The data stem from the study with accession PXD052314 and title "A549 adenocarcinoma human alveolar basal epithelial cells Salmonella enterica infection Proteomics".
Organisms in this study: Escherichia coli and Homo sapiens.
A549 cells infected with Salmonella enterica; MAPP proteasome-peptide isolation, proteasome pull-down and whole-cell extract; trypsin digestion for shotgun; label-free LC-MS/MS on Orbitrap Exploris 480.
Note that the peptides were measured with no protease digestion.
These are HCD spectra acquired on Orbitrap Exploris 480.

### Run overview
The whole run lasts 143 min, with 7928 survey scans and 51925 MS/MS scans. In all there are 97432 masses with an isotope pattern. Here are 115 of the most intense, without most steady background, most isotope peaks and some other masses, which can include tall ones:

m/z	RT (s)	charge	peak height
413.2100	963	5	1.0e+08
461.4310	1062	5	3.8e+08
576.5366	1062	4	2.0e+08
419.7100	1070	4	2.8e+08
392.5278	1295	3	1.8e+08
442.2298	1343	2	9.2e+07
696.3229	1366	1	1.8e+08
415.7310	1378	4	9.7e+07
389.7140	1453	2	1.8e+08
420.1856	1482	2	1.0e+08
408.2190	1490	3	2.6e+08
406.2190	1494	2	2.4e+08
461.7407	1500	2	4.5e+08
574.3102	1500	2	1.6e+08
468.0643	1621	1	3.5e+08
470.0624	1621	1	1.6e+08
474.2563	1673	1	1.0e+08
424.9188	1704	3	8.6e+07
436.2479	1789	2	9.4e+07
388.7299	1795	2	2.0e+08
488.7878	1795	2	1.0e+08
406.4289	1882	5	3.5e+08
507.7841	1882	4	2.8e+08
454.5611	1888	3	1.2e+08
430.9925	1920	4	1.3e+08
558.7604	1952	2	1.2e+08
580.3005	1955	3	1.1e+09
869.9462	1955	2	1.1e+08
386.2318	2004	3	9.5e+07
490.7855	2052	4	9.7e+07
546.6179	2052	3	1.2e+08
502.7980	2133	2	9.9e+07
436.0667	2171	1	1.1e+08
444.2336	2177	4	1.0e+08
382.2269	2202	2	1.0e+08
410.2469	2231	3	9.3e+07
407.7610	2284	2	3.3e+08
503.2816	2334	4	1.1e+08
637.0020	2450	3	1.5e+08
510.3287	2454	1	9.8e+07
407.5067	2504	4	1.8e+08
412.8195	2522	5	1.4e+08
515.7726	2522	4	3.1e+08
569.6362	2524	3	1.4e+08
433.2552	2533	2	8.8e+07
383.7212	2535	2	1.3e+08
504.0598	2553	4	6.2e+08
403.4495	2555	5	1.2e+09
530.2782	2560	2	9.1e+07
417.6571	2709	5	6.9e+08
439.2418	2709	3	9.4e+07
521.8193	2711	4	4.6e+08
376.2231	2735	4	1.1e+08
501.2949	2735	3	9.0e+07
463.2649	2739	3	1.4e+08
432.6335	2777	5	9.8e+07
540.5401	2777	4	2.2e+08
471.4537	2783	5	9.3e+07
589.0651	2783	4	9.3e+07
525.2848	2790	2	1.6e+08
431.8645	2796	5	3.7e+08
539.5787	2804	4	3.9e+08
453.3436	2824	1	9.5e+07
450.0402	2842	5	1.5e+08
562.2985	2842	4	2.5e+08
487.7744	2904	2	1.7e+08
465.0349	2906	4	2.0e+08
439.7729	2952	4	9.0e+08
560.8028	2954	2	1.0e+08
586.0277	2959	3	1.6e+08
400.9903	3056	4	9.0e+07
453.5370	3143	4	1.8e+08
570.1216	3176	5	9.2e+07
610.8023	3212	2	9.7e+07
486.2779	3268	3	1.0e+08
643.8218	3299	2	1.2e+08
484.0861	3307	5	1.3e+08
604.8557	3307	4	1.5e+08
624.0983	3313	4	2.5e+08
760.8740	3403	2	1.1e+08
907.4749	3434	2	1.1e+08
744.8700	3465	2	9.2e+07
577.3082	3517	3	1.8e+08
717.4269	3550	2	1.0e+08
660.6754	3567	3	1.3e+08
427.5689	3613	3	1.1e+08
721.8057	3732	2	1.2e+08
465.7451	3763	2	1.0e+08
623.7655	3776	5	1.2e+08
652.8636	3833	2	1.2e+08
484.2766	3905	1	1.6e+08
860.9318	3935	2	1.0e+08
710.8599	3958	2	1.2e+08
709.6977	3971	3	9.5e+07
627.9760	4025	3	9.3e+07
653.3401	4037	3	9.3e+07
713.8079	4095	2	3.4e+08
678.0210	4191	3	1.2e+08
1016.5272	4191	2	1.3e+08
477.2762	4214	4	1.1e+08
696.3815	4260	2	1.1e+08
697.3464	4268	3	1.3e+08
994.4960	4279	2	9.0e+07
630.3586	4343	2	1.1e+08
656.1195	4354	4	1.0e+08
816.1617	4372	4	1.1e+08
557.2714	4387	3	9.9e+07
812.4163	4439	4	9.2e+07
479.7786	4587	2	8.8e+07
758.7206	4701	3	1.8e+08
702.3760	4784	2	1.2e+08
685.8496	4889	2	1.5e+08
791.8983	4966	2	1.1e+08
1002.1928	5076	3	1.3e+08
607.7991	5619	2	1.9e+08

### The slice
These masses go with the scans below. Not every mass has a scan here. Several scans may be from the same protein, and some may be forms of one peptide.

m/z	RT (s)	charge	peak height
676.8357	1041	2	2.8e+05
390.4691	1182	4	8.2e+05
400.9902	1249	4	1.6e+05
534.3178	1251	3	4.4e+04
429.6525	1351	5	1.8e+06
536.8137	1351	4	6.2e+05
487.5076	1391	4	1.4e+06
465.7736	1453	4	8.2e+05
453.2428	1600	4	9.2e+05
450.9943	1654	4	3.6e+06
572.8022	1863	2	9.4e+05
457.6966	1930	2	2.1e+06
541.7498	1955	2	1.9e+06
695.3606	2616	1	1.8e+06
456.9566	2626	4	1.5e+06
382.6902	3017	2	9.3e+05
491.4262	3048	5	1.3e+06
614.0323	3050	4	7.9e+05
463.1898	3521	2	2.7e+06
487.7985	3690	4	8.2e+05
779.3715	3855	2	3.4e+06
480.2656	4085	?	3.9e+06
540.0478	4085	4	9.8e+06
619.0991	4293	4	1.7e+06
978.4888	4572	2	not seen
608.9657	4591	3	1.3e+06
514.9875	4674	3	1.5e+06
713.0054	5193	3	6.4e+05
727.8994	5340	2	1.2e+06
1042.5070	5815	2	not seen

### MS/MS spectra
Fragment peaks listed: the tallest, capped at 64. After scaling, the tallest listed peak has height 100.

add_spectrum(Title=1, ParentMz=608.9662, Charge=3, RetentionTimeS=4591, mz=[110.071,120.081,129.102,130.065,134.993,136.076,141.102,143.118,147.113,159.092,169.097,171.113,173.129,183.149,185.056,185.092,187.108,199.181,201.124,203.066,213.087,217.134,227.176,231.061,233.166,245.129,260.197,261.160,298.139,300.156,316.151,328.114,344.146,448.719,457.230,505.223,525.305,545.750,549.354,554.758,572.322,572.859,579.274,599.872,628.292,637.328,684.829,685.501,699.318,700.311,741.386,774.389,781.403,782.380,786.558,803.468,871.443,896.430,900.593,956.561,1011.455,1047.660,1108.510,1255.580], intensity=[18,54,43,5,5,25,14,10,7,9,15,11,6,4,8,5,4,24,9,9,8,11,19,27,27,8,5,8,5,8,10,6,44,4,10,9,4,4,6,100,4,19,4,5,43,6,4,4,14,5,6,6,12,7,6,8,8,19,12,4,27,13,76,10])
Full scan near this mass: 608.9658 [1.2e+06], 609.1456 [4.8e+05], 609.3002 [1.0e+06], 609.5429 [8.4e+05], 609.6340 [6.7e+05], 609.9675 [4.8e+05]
Peaks accounted for:
y4+ 549.354
y6+ +CE 781.403
y7+ +D 896.430
y7++ 448.719
y8+ +D 1011.455
y9+ +P 1108.510
y9++ 554.758
y10+ +F 1255.580
y10++ 628.292
y11++ +I 684.829
b2+ +DD 231.061
b3+ +L 344.146
b4+ +I 457.230
y9-H2O++ 545.750
a2+ 203.066
a3+ 316.151
PD-CO internal 185.092
LI-CO internal 199.181
PD internal 213.087
FP-CO internal 217.134
LI internal 227.176
IF-CO internal 233.166
FP internal 245.129
IF internal 261.160
PDD internal 328.114
immonium F 120.081
Leading candidate: DDLIIFPDDCEFKRV
Certainty: almost certain, 99%
Source protein: Proteasomal ubiquitin receptor ADRM1 (ADRM1, Q16186)
Apparently also in the isolation window: RGPSWDPFRDWYPHSRLFD, 4+, precursor 609.29. Ions: y5+ 637.328, b6+ 699.318, y6+ 774.389, y7+ 871.443

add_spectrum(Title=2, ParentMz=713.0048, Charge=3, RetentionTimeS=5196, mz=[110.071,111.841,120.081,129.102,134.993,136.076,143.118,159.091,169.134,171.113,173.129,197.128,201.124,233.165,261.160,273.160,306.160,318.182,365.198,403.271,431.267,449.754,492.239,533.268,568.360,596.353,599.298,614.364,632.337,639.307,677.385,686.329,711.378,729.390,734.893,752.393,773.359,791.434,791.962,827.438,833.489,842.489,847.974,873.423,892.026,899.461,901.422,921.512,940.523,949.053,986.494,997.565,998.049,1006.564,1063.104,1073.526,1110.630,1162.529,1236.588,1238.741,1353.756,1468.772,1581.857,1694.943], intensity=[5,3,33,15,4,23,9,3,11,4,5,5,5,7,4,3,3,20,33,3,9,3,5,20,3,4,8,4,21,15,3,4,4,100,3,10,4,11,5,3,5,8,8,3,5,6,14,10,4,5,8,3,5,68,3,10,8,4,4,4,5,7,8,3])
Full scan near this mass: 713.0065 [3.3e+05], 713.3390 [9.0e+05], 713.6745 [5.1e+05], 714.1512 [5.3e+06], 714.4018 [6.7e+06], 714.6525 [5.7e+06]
Peaks accounted for:
y2+ +RM 306.160
y3+ +W 492.239
y4+ +F 639.307
y5+ +L 752.393
y6+ +F 899.461
y7+ +S 986.494
y8+ +S 1073.526
y9+ +Y 1236.588
b5+ 599.298
b6+ +S 686.329
b7+ +S 773.359
b8+ +Q 901.422
a8+ 873.423
immonium F 120.081
immonium Y 136.076
immonium W 159.091
Leading candidate: MRDPVSSQYSSFLFWRM
Certainty: almost certain, 99%
Source protein: Protein AF1q (MLLT11, Q13015)

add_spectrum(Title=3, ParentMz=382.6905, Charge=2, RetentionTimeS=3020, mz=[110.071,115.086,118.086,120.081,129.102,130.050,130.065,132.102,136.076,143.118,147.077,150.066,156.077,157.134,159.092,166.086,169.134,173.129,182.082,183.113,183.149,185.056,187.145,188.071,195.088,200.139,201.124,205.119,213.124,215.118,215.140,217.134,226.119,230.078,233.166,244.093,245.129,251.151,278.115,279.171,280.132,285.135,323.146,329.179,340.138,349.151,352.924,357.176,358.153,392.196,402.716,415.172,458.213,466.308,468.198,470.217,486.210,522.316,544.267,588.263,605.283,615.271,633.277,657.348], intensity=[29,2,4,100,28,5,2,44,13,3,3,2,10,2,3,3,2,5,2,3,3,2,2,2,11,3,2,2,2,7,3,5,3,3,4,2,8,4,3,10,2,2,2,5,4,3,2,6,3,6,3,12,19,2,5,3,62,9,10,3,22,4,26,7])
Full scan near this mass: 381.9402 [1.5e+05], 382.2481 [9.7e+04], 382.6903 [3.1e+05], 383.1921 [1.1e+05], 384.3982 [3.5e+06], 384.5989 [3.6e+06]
Peaks accounted for: -
Leading candidate: unidentified

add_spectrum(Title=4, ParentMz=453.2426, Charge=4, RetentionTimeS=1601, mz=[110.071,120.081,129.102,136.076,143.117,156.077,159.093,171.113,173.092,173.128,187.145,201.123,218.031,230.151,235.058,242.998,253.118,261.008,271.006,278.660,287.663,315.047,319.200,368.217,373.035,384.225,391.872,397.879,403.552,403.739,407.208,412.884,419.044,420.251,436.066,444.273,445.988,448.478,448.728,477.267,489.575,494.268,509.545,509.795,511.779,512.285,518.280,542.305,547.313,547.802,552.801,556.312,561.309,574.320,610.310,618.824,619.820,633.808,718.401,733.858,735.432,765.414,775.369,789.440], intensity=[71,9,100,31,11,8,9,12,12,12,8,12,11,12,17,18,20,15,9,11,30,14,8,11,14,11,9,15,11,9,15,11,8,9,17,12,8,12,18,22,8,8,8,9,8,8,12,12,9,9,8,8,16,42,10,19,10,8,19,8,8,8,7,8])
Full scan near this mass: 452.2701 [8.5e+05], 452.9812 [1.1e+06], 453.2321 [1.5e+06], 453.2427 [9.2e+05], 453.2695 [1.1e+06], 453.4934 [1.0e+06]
Peaks accounted for:
y3+ +KTA 319.200
y4+ +T 420.251
y5+ +G 477.267
y6+ +P 574.320
y6++ 287.663
y14+++ 518.280
b6+ 765.414
b8++ +KE 511.779
b9++ +V 561.309
b10++ +D 618.824
b10+++ 412.884
y2-H2O+ 173.092
y6-H2O+ 556.312
y6-H2O++ 278.660
b9-NH3++ 552.801
b10-NH3++ 610.310
a2+ 230.151
PGTK internal 384.225
immonium H 110.071
immonium W 159.093
b8++ isotope 512.285
Leading candidate: KELWAHKEVDPGTKTA
Certainty: almost certain, 99%
Source protein: LIM domain-containing protein 2 (LIMD2, Q9BT23)

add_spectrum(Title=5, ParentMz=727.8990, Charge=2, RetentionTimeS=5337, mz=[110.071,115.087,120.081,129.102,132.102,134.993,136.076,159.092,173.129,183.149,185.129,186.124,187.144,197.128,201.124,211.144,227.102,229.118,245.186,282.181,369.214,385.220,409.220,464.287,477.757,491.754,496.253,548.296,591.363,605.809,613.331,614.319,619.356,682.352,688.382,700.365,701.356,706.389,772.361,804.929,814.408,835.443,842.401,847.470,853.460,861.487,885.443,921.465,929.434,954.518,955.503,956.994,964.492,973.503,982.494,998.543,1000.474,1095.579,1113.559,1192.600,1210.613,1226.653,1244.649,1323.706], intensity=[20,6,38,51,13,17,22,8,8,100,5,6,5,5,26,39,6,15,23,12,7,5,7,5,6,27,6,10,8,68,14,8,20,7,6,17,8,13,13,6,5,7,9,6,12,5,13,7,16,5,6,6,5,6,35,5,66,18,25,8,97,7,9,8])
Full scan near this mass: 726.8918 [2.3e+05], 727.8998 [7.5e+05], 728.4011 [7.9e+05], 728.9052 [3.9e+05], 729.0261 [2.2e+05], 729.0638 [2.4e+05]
Peaks accounted for:
y1+ +L 132.102
y2+ +L 245.186
y8+ 973.503
y11+ +ASI 1244.649
b2+ +PI 211.144
b3+ +A 282.181
b4+ +S 369.214
b6+ +IH 619.356
b7+ +S 706.389
b8+ +F 853.460
b9+ +E 982.494
b9++ 491.754
b10+ +L 1095.579
b10++ 548.296
b11+ +D 1210.613
b11++ 605.809
b12+ +L 1323.706
y11-H2O+ 1226.653
b5-H2O+ 464.287
b7-H2O+ 688.382
b8-H2O+ 835.443
b9-H2O+ 964.492
b11-H2O+ 1192.600
a2+ 183.149
a6+ 591.363
SI-CO internal 173.129
IA internal 185.129
SI internal 201.124
LD internal 229.118
ASIH internal 409.220
immonium H 110.071
immonium F 120.081
Leading candidate: PIASIHSFELDLL
Certainty: almost certain, 99%
Source protein: Protein AF1q (MLLT11, Q13015)

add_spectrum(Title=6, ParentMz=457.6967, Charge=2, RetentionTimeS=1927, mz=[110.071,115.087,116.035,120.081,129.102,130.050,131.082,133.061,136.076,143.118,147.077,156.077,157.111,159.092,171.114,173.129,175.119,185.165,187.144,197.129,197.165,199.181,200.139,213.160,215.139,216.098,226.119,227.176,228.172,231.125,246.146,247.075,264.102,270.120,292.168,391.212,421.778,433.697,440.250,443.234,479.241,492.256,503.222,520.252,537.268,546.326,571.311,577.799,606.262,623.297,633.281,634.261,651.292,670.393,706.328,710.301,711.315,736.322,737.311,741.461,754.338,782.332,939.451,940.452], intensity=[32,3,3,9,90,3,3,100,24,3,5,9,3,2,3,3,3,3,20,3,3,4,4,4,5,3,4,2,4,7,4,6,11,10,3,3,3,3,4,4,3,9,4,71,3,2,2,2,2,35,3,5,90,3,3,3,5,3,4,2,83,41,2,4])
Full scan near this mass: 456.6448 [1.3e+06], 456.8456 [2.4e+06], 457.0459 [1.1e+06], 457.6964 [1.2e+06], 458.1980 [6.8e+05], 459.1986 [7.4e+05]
Peaks accounted for: -
Leading candidate: unknown

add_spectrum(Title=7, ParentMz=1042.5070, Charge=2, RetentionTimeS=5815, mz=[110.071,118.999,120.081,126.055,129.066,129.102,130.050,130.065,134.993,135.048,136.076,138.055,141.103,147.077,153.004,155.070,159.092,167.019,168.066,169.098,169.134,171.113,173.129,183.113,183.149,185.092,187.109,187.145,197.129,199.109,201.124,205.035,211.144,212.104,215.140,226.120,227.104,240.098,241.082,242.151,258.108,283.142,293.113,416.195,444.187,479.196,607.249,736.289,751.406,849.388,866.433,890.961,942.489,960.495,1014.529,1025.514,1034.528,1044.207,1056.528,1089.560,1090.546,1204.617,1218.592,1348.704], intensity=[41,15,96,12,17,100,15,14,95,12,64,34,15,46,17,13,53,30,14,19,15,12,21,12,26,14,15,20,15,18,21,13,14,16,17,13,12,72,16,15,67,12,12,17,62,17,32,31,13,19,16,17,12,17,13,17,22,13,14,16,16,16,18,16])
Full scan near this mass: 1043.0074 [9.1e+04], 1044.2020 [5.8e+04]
Peaks accounted for:
y1+ +Q 147.077
y6+ 751.406
y7+ +D 866.433
y11+ 1348.704
b1+ +(ac)-S 130.050
b2+ +Q 258.108
b3+ +W 444.187
b4+ +Y 607.249
b5+ +E 736.289
b6+ +L 849.388
b9+ +QQL 1218.592
y1-H2O+ 129.066
y9-H2O+ 1089.560
y9-NH3+ 1090.546
b2-H2O+ 240.098
b2-NH3+ 241.082
a3+ 416.195
LQ internal 242.151
YE internal 293.113
WYE internal 479.196
immonium F 120.081
immonium Y 136.076
immonium W 159.092
Leading candidate: (ac)-SQWYELQQLDSKFLEQ
Certainty: almost certain, 99%
Source protein: Signal transducer and activator of transcription 1-alpha/beta (STAT1, P42224)

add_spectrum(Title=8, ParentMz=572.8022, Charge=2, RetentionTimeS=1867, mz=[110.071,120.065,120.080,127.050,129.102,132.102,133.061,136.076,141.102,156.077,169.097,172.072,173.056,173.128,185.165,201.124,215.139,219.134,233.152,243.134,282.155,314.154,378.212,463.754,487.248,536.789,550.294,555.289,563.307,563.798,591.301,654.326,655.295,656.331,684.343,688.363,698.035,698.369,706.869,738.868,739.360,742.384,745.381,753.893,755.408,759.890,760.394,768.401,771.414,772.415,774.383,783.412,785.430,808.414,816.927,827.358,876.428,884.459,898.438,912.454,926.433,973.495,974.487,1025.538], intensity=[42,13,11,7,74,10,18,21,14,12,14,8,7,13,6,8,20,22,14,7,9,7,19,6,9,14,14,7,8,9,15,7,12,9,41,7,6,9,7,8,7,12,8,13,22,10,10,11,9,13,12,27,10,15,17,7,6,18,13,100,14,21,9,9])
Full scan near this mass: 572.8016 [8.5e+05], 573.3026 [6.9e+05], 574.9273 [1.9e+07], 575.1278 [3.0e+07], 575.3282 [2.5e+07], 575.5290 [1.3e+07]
Peaks accounted for:
y1+ +T 120.065
y2+ +L 233.152
b6+ 684.343
b7+ +V 783.412
b8+ +E 912.454
b9+ +L 1025.538
y2-H2O+ 215.139
a2+ 201.124
a8+ 884.459
p-H2O++ 563.798
Leading candidate: LDRANNVELT
Certainty: highly likely, 95%
Source protein: UPF0696 protein C11orf68 (C11orf68, Q9H3H3)

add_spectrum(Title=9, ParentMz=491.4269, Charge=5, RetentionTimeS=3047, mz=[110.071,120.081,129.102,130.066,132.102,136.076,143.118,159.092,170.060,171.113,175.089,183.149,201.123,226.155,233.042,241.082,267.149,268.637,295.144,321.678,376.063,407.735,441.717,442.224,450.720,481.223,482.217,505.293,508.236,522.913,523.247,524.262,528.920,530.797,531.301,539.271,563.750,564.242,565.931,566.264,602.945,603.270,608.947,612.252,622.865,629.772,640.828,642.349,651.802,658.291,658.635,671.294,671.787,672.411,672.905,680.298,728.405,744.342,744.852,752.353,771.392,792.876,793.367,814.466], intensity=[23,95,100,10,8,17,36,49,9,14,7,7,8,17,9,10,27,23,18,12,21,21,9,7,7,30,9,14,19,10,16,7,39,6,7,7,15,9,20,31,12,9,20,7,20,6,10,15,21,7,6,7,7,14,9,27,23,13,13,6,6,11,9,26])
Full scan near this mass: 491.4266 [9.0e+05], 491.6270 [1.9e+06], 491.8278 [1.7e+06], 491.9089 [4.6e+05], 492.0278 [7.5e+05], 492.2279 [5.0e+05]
Peaks accounted for:
y4+ 505.293
y5+ +H 642.349
y5++ 321.678
y6+ +E 771.392
y7++ +E 450.720
y8++ +D 508.236
y10++ +DQ 629.772
y11++ +T 680.298
y12++ +K 744.342
y13++ +P 792.876
y13+++ 528.920
y16+++ +MQE 658.291
b2+ +FF 295.144
b3+ +W 481.223
b4+ +M 612.252
y7-H2O++ 441.717
y9-NH3++ 563.750
y11-H2O++ 671.294
y11-NH3++ 671.787
a2+ 267.149
PK internal 226.155
immonium H 110.071
immonium F 120.081
immonium W 159.092
Leading candidate: FFWMQEPKTDQDEEHCRKV
Certainty: almost certain, 99%
Source protein: Proteasomal ubiquitin receptor ADRM1 (ADRM1, Q16186)

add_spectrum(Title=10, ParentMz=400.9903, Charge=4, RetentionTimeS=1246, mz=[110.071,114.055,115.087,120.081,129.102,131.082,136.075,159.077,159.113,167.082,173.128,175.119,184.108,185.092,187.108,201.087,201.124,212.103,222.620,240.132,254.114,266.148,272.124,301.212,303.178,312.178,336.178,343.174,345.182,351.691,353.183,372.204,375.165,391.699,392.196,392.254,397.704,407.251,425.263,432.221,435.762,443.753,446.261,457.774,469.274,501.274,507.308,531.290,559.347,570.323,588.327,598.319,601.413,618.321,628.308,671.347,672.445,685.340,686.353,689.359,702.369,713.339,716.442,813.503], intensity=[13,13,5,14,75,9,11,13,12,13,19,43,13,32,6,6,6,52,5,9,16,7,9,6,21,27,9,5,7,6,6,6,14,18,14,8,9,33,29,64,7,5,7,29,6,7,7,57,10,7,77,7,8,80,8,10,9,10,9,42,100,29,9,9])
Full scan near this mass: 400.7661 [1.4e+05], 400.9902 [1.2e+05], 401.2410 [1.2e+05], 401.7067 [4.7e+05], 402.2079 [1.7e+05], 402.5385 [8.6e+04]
Peaks accounted for:
y3++ +KGL 159.113
y5+ +KR 601.413
y5++ 301.212
y6+ +D 716.442
y7+ +P 813.503
y7++ 407.251
y8++ +T 457.774
y9++ +V 507.308
b2+ +SL 201.124
b6+ 588.327
b5-H2O+ 469.274
b6-H2O+ 570.323
a2+ 173.128
Leading candidate: SLKGTTVTPDKRKGL
Certainty: almost certain, 99%
Source protein: Proteasomal ubiquitin receptor ADRM1 (ADRM1, Q16186)

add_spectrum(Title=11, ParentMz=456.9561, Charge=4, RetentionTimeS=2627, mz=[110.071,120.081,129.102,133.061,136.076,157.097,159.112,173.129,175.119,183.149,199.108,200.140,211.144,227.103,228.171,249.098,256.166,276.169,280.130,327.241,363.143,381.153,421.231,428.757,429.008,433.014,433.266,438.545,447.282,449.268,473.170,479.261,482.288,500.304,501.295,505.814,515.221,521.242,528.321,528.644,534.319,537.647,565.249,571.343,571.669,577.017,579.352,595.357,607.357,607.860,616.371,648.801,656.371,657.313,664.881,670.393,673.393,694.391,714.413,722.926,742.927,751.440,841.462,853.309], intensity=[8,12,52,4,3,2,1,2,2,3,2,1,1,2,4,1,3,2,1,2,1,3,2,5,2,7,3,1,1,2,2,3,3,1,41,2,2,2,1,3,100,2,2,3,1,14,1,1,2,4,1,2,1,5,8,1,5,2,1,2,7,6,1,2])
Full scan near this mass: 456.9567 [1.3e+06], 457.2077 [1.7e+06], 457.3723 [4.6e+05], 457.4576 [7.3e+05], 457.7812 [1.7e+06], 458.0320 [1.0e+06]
Peaks accounted for:
y1+ +N 133.061
y2+ +F 280.130
y4+ +AK 479.261
y5+ +K 607.357
y6+ +S 694.391
y7+ +F 841.462
y7++ 421.231
y11++ 657.313
y11+++ 438.545
y11-NH3++ 648.801
immonium H 110.071
immonium F 120.081
Leading candidate: MDQHPEMDFSKAKFN
Certainty: highly likely, 90%
Source protein: Nuclear migration protein nudC (NUDC, Q9Y266)

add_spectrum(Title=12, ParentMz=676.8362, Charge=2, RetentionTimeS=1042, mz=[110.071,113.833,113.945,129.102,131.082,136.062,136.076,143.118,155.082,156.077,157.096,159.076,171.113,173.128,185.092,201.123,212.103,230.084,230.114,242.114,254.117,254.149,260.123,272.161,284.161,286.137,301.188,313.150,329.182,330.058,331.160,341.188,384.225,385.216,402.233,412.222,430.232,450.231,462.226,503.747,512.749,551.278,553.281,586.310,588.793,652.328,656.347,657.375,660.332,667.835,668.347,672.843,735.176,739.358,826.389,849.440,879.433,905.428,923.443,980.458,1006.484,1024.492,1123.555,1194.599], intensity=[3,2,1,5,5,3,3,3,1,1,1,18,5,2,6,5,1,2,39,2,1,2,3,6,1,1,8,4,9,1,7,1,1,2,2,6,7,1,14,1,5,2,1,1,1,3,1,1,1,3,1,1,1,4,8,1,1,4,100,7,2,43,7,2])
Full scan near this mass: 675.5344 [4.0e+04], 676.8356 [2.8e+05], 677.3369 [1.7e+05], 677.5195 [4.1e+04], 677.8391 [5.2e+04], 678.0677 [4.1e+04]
Peaks accounted for:
y4+ 450.231
y5+ +T 551.278
y6+ +T 652.328
y7+ +S 739.358
y8+ +S 826.389
y9+ +P 923.443
y9++ 462.226
y10+ +T 1024.492
y10++ 512.749
y11+ +V 1123.555
y12+ +A 1194.599
b2+ +SA 159.076
b3+ +A 230.114
b4+ +V 329.182
b5+ +T 430.232
y9-H2O+ 905.428
y10-H2O+ 1006.484
y10-H2O++ 503.747
y11-H2O++ 553.281
y12-H2O++ 588.793
b3-H2O+ 212.103
b5-H2O+ 412.222
a2+ 131.082
a4+ 301.188
a5+ 402.233
p-H2O++ 667.835
AV-CO internal 143.118
PS-CO internal 157.096
AV internal 171.113
VT-CO internal 173.128
PS internal 185.092
VT internal 201.123
AVT-H2O internal 254.149
AVT internal 272.161
TPS internal 286.137
Leading candidate: SAAVTPSSTTSSTR
Certainty: almost certain, 99%
Source protein: Proteasomal ubiquitin receptor ADRM1 (ADRM1, Q16186)

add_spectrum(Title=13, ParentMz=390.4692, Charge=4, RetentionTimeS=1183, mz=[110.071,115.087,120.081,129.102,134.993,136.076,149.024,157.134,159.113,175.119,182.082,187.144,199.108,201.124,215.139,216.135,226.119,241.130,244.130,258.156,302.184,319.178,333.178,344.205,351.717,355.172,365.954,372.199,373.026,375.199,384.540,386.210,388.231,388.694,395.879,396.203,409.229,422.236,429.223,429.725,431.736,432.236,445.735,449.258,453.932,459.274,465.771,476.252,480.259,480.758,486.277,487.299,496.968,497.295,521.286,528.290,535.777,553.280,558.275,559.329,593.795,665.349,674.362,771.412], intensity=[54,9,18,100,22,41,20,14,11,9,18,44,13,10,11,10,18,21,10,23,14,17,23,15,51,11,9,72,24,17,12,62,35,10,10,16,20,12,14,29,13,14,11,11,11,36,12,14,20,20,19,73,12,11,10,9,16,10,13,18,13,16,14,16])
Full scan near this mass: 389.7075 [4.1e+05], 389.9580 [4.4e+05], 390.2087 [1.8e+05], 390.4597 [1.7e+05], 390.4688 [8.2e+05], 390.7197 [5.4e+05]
Peaks accounted for:
y3+ +RNV 388.231
y4+ +V 487.299
y6++ +SK 351.717
y7++ +D 409.229
y8++ +L 465.771
b2+ +DK 244.130
b7++ 429.223
y9-H2O++ 521.286
b2-H2O+ 226.119
a2+ 216.135
p-NH3++++ 386.210
Leading candidate: DKQKELDSKVRNV
Certainty: almost certain, 99%
Source protein: Signal transducer and activator of transcription 1-alpha/beta (STAT1, P42224)

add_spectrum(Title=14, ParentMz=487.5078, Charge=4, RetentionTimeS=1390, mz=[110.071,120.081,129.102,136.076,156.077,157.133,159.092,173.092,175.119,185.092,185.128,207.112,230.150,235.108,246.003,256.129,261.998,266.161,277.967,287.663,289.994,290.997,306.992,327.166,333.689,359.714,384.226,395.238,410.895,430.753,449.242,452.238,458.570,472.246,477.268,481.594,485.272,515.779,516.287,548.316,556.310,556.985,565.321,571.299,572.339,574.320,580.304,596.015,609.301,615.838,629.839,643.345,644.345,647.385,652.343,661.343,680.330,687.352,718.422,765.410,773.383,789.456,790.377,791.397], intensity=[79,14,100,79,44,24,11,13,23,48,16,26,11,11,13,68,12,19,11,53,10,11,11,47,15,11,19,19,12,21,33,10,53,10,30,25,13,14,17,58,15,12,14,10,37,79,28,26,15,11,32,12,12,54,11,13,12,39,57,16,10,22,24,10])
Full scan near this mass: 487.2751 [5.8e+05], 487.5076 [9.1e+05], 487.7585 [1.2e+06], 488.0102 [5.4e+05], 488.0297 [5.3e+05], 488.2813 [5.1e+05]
Against scan 4, this peptide measures about 137.06 Da heavier. The peaks in common include that scan's y5+, y6+ and y6++. Shifted by that mass, divided by the ion's charge: that scan's b8++ to 580.304 (b9++ here), b9++ to 629.839 (b10++ here), b10++ to 687.352 (b11++ here), b10+++ to 458.570 (b11+++ here).
Peaks accounted for:
y5+ 477.268
y6+ +P 574.320
y6++ 287.663
b2+ +HK 266.161
b6+ 765.410
b8++ +HK 515.779
b9++ +E 580.304
b10++ +V 629.839
b11++ +D 687.352
b11+++ 458.570
y2-H2O+ 173.092
y6-H2O+ 556.310
b9-H2O++ 571.299
PGT internal 256.129
PGTK internal 384.226
PGTKT internal 485.272
immonium H 110.071
immonium W 159.092
Leading candidate: HKELWAHKEVDPGTKTA
Certainty: highly likely, 90%
Source protein: LIM domain-containing protein 2 (LIMD2, Q9BT23)

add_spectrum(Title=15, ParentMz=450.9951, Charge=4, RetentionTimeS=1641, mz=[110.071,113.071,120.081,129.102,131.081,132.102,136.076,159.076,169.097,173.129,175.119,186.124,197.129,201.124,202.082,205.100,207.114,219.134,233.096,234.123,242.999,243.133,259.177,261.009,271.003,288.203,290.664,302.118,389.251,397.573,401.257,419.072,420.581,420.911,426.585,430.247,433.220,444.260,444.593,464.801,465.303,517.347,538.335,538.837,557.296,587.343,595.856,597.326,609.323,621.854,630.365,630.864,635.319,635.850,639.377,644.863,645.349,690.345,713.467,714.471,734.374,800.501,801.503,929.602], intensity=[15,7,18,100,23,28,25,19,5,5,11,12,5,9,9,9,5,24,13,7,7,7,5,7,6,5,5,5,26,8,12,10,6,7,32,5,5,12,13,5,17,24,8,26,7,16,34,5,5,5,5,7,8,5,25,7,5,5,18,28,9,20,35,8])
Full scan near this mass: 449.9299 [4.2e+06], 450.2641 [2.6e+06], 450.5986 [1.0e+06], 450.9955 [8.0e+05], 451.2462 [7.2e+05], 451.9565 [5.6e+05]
Peaks accounted for: -
Leading candidate: no reliable match

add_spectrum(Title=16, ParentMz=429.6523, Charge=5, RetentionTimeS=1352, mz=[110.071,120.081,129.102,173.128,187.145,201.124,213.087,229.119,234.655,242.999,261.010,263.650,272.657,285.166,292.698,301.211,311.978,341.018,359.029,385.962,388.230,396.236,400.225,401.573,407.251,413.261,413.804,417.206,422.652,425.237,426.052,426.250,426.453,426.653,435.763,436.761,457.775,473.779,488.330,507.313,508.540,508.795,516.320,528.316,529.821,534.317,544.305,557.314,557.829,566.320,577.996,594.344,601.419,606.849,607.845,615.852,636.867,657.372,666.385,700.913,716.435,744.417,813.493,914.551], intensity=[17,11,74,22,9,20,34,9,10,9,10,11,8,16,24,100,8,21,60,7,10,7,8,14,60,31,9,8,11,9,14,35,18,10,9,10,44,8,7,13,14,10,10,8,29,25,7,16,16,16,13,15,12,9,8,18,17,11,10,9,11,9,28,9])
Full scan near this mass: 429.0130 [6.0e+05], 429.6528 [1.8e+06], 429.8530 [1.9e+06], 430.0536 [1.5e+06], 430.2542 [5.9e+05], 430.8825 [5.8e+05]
Against scan 10, this peptide measures about 543.29 Da heavier. Shared peaks include scan 10's y5+, y5++, y6+, y7+, y7++, y8++ and y9++. Shifted by that mass: scan 10's b2+ to 744.417 (b7+ here).
Peaks accounted for:
y5+ 601.419
y5++ 301.211
y6+ +D 716.435
y7+ +P 813.493
y7++ 407.251
y8+ +T 914.551
y8++ 457.775
y9++ +V 507.313
y10++ +T 557.829
y12++ +GT 636.867
y13++ +K 700.913
y15+++ +SL 534.317
y16+++ +M 577.996
b3+ +RAG 285.166
b4+ +K 413.261
b5+ +M 544.305
b5++ 272.657
b7+ +SL 744.417
b8++ +K 436.761
b11++ +GTT 566.320
b12++ +V 615.852
b13++ +T 666.385
y5-NH3++ 292.698
b4-NH3+ 396.236
b5-H2O++ 263.650
b11-H2O++ 557.314
b12-H2O++ 606.849
b13-H2O++ 657.372
p-H2O^5 426.052
p-NH3^5 426.250
SL-CO internal 173.128
SL internal 201.124
PD internal 213.087
p-NH3^5 isotope 426.453
p-NH3^5 2nd isotope 426.653
Leading candidate: RAGKMSLKGTTVTPDKRKGL
Certainty: almost certain, 99%
Source protein: Proteasomal ubiquitin receptor ADRM1 (ADRM1, Q16186)

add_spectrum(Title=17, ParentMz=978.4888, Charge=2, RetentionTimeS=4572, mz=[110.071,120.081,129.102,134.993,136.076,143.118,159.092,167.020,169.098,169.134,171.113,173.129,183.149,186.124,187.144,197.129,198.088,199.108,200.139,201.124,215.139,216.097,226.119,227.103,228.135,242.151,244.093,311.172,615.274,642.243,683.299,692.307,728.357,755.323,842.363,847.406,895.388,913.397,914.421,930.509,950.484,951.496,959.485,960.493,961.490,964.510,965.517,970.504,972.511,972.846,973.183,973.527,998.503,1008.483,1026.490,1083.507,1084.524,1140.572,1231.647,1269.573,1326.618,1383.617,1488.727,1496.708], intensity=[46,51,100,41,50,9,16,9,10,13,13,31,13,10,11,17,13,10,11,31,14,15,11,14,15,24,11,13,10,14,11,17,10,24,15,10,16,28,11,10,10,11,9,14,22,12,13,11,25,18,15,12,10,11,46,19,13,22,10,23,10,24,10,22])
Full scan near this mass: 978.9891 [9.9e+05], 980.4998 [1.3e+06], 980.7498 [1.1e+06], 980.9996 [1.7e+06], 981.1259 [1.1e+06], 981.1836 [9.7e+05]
Peaks accounted for:
b7+ 642.243
b8+ +L 755.323
b9+ +S 842.363
b10+ +A 913.397
b11+ +L 1026.490
b12+ +G 1083.507
b14+ +GE 1269.573
b15+ +G 1326.618
b16+ +G 1383.617
b16++ 692.307
b17+ +L 1496.708
b10-H2O+ 895.388
b11-H2O+ 1008.483
b16-H2O++ 683.299
b19-H2O++ 847.406
LGG internal 228.135
ALG internal 242.151
GGE internal 244.093
immonium H 110.071
Leading candidate: SGSSGHELSALGGEGGLQSLL
Certainty: almost certain, 99%
Source protein: Proteasomal ubiquitin receptor ADRM1 (ADRM1, Q16186)

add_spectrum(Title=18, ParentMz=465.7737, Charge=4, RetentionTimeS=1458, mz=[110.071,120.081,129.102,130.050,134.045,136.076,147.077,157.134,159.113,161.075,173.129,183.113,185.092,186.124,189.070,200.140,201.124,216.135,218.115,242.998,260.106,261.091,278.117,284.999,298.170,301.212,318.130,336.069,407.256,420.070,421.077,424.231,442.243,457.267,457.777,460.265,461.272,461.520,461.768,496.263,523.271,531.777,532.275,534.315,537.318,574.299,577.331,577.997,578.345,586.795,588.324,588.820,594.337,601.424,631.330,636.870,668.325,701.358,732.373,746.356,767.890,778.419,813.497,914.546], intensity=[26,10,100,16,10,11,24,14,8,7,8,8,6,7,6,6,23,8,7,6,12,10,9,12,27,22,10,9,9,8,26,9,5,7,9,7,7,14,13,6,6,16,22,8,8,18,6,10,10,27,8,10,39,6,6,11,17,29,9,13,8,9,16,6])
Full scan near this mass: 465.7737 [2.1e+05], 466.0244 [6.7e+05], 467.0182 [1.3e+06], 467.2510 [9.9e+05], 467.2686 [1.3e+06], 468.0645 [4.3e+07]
Compared with scan 10, this peptide measures about 259.13 Da heavier. The peaks in common include that scan's y3++, y5+, y5++, y7+, y7++ and y8++. Shifted by that mass, divided by the ion's charge: scan 10's b2+ to 460.265 (b4+ here), y9++ to 636.870 (y12++ here).
Peaks accounted for:
y3++ +KGL 159.113
y5+ +KR 601.424
y5++ 301.212
y7+ +PD 813.497
y7++ 407.256
y8+ +T 914.546
y8++ 457.777
y12++ 636.870
y15+++ +SLK 534.315
y16+++ +M 577.997
b4+ 460.265
b8++ 424.231
b4-H2O+ 442.243
p-H2O++++ 461.272
p-NH3++++ 461.520
p-NH3++++ isotope 461.768
Leading candidate: KMSLKGTTVTPDKRKGL
Certainty: almost certain, 99%
Source protein: Proteasomal ubiquitin receptor ADRM1 (ADRM1, Q16186)

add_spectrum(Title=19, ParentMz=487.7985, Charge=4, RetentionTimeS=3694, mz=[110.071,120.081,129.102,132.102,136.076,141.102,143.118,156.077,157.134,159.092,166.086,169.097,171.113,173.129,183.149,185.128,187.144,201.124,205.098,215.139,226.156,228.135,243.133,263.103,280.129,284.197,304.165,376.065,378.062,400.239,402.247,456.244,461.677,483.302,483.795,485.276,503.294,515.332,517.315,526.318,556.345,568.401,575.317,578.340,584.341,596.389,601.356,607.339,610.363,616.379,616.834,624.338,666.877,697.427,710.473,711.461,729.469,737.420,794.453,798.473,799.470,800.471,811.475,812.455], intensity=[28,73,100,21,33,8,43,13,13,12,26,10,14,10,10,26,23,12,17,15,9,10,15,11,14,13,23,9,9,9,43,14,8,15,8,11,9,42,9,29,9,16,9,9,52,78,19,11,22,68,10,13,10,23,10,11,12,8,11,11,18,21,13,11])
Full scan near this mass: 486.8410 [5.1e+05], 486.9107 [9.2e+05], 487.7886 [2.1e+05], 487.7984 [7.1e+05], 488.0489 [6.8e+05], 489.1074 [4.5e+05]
Peaks accounted for:
y1+ +L 132.102
y3+ +NR 402.247
y4+ +I 515.332
y5+ +T 616.379
y6+ +L 729.469
b2+ +GL 171.113
b5+ +RVG 483.302
b6+ +I 596.389
b10++ 526.318
b12++ +PA 610.363
b10-H2O++ 517.315
b12-H2O++ 601.356
a2+ 143.118
PKET internal 456.244
PKETPA internal 624.338
Leading candidate: GLRVGIPKETPALTINRL
Certainty: almost certain, 99%
Source protein: 3-ketoacyl-CoA thiolase, mitochondrial (ACAA2, P42765)

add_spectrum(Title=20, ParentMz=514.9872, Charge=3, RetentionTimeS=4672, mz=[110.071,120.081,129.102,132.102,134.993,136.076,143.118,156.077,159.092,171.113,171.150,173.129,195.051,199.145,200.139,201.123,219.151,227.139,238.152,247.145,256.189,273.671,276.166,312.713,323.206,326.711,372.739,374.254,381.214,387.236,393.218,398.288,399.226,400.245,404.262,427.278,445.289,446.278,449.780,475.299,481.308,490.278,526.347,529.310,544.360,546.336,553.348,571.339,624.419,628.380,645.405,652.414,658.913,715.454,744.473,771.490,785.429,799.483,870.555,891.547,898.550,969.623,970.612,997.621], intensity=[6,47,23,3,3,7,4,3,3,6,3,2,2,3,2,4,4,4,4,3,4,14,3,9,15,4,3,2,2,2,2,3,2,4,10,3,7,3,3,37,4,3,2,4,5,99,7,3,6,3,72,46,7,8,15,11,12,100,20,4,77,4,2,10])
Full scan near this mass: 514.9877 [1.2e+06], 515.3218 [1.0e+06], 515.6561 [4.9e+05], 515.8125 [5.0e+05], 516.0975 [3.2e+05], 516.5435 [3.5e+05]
Peaks accounted for:
y2+ +RT 276.166
y3+ +K 404.262
y4+ +A 475.299
y4++ 238.152
y5+ +A 546.336
y5++ 273.671
y6+ +V 645.405
y6++ 323.206
y7+ +V 744.473
y7++ 372.739
y8+ +F 891.547
y8++ 446.278
y12++ 658.913
y13++ +L 715.454
b2+ +(ac)-AL 227.139
b5+ +LRG 553.348
b6+ +V 652.414
b6++ 326.711
b7+ +F 799.483
b7++ 400.245
b8+ +V 898.550
b8++ 449.780
b9+ +V 997.621
y3-NH3+ 387.236
y5-NH3+ 529.310
y6-NH3+ 628.380
a2+ 199.145
a6+ 624.419
a7+ 771.490
a8+ 870.555
a9+ 969.623
VA-CO internal 143.118
VA internal 171.113
AK internal 200.139
VF-CO internal 219.151
VF internal 247.145
AAKR internal 427.278
immonium F 120.081
Leading candidate: (ac)-ALLRGVFVVAAKRT
Certainty: almost certain, 99%
Source protein: 3-ketoacyl-CoA thiolase, mitochondrial (ACAA2, P42765)

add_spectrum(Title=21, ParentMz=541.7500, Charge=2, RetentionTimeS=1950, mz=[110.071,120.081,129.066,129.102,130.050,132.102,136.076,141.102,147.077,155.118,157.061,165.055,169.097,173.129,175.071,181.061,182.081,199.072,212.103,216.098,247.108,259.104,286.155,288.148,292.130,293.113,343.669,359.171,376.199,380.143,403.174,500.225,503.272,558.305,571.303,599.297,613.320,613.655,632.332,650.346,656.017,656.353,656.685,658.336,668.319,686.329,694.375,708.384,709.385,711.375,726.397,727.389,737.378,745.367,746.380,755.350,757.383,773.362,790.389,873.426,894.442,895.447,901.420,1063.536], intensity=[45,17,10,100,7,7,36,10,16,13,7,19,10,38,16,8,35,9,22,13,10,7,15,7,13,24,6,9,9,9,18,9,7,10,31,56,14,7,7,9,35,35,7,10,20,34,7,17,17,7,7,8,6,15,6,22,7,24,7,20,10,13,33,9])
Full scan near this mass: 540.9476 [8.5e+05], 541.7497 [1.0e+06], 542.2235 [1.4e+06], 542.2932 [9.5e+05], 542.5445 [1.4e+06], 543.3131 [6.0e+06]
Relative to scan 2, this peptide measures about 1054.51 Da lighter. Shared peaks include that scan's b5+, b6+, b7+ and b8+. Moved by the same mass: scan 2's y9+ to 182.081 (y1+ here).
Peaks accounted for:
y1+ +Y 182.081
b2+ +MR 288.148
b3+ +D 403.174
b4+ +P 500.225
b5+ +V 599.297
b6+ +S 686.329
b6++ 343.669
b7+ +S 773.362
b8+ +Q 901.420
y2-H2O+ 292.130
y2-NH3+ 293.113
y3-NH3+ 380.143
b6-H2O+ 668.319
b7-H2O+ 755.350
a5+ 571.303
a6+ 658.336
a7+ 745.367
a8+ 873.426
immonium Y 136.076
Leading candidate: MRDPVSSQY
Certainty: almost certain, 99%
Source protein: Protein AF1q (MLLT11, Q13015)

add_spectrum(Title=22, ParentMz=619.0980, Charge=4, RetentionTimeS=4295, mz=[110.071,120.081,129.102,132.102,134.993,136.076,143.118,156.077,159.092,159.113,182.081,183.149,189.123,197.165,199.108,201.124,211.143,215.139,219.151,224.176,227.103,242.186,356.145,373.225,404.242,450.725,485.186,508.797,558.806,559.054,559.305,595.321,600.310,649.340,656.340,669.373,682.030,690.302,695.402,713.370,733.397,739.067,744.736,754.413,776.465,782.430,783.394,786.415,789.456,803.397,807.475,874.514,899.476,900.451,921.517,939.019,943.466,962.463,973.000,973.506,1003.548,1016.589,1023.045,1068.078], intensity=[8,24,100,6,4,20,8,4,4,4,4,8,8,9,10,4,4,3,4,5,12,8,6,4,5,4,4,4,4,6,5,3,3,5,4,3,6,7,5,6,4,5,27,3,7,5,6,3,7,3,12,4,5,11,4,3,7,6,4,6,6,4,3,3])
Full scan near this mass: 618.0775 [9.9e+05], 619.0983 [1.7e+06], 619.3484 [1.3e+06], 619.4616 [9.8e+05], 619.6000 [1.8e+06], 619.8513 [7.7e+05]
Peaks accounted for:
y1+ +L 132.102
y2+ +G 189.123
y7+ 807.475
y7++ 404.242
y8+ +N 921.517
y14++ 789.456
y16++ +GL 874.514
y17++ +E 939.019
y18++ +E 1003.548
y18+++ 669.373
y19++ +E 1068.078
y20+++ +P 744.736
y20++++ 558.806
y21+++ +L 782.430
b2+ +KL 242.186
b7+ 783.394
b12++ 656.340
b2-H2O+ 224.176
PEE internal 356.145
PFK internal 373.225
PEEE internal 485.186
immonium F 120.081
y20++++ isotope 559.054
y20++++ 2nd isotope 559.305
Leading candidate: KLPEEEGLGEKTKLNPFKFVGL
Certainty: almost certain, 99%
Source protein: Snurportin-1 (SNUPN, O95149)

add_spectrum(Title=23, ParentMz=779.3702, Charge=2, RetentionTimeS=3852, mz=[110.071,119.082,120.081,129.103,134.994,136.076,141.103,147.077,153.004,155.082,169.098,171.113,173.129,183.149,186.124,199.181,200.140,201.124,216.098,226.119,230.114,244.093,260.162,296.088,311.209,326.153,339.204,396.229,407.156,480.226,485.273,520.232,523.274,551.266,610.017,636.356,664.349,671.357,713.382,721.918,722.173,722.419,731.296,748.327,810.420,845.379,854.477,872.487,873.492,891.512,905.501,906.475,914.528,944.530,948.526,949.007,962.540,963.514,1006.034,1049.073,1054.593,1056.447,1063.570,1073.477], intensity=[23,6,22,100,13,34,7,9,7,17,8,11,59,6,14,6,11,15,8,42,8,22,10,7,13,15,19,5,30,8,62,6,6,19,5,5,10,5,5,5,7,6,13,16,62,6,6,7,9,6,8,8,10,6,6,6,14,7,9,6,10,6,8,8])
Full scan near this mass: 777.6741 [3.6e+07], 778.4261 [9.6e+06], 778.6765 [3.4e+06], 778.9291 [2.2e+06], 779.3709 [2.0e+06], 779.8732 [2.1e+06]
Peaks accounted for:
y2+ +GA 147.077
y3+ +L 260.162
y6+ +PGA 485.273
y9+ +PPM 810.420
b2+ +NE 244.093
b3+ +Y 407.156
b6+ +LNN 748.327
b7+ +P 845.379
b9+ +PM 1073.477
b6-NH3+ 731.296
b9-NH3+ 1056.447
a2+ 216.098
PGA internal 226.119
PPM internal 326.153
PGAL internal 339.204
PPMPG internal 480.226
PPMPGA internal 551.266
immonium Y 136.076
Leading candidate: NEYLNNPPMPGALGA
Certainty: almost certain, 99%
Source protein: Proteasomal ubiquitin receptor ADRM1 (ADRM1, Q16186)

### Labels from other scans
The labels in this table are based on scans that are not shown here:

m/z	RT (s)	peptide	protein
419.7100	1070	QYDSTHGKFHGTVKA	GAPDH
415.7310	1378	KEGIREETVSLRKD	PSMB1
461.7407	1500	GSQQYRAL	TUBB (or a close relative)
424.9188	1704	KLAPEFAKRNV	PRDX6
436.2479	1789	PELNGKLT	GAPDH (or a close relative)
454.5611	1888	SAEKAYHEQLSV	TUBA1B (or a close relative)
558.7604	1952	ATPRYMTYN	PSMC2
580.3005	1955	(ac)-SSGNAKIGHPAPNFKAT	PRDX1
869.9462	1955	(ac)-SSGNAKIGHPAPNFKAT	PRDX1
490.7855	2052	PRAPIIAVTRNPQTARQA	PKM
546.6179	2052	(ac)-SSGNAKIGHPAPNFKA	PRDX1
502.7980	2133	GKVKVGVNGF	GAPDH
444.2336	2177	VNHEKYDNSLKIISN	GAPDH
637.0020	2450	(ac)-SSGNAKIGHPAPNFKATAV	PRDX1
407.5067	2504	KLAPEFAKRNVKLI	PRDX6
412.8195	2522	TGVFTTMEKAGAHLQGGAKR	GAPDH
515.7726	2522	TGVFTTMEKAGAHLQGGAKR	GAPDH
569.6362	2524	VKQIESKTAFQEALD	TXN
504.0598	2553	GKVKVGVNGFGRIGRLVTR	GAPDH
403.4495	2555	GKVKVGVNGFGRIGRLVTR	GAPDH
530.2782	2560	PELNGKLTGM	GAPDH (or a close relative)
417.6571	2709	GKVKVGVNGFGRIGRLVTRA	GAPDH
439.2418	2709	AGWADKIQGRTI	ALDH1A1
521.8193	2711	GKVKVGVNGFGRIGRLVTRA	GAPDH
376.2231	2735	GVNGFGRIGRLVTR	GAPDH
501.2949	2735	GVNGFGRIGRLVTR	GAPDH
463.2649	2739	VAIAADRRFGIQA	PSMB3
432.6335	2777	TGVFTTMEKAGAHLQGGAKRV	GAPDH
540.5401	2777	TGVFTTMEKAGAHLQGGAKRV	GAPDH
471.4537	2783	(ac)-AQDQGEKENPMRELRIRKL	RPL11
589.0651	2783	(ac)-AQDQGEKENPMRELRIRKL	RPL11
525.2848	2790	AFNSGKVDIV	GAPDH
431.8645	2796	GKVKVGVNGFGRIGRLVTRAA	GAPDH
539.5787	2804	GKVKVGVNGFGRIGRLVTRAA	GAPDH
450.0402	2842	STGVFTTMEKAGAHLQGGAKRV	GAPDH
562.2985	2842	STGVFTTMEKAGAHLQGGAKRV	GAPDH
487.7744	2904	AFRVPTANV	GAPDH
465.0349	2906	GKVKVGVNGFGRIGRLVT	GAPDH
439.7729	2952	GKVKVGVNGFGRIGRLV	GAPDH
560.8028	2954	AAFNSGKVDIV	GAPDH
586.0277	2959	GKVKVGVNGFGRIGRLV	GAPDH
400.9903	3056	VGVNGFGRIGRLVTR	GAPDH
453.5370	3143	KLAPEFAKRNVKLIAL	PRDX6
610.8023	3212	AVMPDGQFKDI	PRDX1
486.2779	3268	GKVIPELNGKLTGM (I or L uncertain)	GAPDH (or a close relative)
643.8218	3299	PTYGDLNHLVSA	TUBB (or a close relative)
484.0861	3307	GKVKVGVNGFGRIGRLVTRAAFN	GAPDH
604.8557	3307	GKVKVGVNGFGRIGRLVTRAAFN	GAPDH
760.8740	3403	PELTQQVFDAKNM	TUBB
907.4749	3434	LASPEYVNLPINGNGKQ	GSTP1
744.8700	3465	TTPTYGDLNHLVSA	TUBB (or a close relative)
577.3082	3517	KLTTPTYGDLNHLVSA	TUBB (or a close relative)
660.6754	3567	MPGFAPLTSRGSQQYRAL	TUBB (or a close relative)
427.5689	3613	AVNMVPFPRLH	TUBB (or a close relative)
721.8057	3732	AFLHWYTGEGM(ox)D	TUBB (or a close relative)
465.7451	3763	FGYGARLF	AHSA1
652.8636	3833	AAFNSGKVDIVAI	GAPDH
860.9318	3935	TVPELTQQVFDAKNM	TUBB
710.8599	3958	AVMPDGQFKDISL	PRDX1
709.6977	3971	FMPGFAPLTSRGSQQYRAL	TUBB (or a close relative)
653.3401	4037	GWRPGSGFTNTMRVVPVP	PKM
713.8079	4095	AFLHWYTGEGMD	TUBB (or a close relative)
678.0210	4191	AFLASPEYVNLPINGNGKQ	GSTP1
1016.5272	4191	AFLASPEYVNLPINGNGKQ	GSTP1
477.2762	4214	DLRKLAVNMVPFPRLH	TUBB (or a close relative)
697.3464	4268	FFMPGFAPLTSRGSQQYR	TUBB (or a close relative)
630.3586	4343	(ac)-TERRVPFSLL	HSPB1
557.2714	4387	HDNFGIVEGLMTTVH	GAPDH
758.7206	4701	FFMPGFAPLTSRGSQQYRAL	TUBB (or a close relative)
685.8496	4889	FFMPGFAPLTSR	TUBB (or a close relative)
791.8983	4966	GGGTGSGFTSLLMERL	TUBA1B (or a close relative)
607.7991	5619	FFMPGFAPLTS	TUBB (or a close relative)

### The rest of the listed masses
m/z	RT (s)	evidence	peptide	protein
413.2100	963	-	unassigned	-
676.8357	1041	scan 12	SAAVTPSSTTSSTR	ADRM1
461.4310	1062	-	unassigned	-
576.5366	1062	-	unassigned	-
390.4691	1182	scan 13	DKQKELDSKVRNV	STAT1
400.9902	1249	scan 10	SLKGTTVTPDKRKGL	ADRM1
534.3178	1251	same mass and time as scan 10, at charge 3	SLKGTTVTPDKRKGL	ADRM1
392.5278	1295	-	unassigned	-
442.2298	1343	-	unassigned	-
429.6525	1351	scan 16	RAGKMSLKGTTVTPDKRKGL	ADRM1
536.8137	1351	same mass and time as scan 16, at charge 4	RAGKMSLKGTTVTPDKRKGL	ADRM1
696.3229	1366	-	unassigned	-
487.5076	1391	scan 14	HKELWAHKEVDPGTKTA	LIMD2
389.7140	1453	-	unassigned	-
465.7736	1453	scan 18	KMSLKGTTVTPDKRKGL	ADRM1
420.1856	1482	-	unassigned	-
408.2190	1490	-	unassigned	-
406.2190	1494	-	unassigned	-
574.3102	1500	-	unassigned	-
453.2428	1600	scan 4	KELWAHKEVDPGTKTA	LIMD2
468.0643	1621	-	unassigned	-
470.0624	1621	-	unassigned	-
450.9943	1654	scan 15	unassigned	-
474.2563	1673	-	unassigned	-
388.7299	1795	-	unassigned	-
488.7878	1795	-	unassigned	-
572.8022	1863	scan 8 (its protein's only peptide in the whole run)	LDRANNVELT	C11orf68 (rests on one peptide)
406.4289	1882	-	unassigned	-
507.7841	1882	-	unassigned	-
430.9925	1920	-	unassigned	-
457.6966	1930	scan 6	unassigned	-
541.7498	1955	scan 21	MRDPVSSQY	MLLT11
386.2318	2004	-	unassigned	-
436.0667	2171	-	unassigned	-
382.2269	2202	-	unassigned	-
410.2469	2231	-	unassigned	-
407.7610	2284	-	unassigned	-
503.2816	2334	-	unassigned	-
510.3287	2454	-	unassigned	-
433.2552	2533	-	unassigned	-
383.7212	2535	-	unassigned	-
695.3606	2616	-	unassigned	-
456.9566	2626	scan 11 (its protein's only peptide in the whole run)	MDQHPEMDFSKAKFN	NUDC (rests on one peptide)
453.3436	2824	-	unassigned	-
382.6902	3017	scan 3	unassigned	-
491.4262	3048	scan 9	FFWMQEPKTDQDEEHCRKV	ADRM1
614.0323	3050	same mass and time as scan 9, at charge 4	FFWMQEPKTDQDEEHCRKV	ADRM1
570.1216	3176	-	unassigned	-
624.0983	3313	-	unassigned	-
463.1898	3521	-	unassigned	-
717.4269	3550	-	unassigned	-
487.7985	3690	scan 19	GLRVGIPKETPALTINRL	ACAA2
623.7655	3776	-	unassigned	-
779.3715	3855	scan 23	NEYLNNPPMPGALGA	ADRM1
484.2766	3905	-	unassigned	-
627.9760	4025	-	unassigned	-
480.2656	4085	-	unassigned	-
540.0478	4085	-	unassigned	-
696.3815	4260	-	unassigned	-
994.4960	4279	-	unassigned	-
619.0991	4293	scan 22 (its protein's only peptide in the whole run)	KLPEEEGLGEKTKLNPFKFVGL	SNUPN (rests on one peptide)
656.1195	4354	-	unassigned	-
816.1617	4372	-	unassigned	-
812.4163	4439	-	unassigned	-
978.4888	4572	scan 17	SGSSGHELSALGGEGGLQSLL	ADRM1
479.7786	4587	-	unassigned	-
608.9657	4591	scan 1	DDLIIFPDDCEFKRV	ADRM1
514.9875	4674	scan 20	(ac)-ALLRGVFVVAAKRT	ACAA2
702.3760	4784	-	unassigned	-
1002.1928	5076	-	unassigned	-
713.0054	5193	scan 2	MRDPVSSQYSSFLFWRM	MLLT11
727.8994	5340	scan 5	PIASIHSFELDLL	MLLT11
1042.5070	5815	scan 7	(ac)-SQWYELQQLDSKFLEQ	STAT1

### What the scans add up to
- Scans 1, 9, 10, 12, 16, 17, 18 and 23: 8 peptides of Proteasomal ubiquitin receptor ADRM1 (ADRM1, Q16186). These scans cover residues 27-46, 71-85, 106-160 and 213-226 of its 407 residues.
- Scans 2, 5 and 21: 3 peptides of Protein AF1q (MLLT11, Q13015). These scans cover residues 1-17 and 78-90 of its 90 residues.
- Scans 4 and 14: 2 peptides of LIM domain-containing protein 2 (LIMD2, Q9BT23). These scans cover residues 111-127 of its 127 residues.
- Scans 7 and 13: 2 peptides of Signal transducer and activator of transcription 1-alpha/beta (STAT1, P42224). These scans cover residues 2-17 and 137-149 of its 750 residues.
- Scans 19 and 20: 2 peptides of 3-ketoacyl-CoA thiolase, mitochondrial (ACAA2, P42765). These scans cover residues 2-15 and 74-91 of its 397 residues.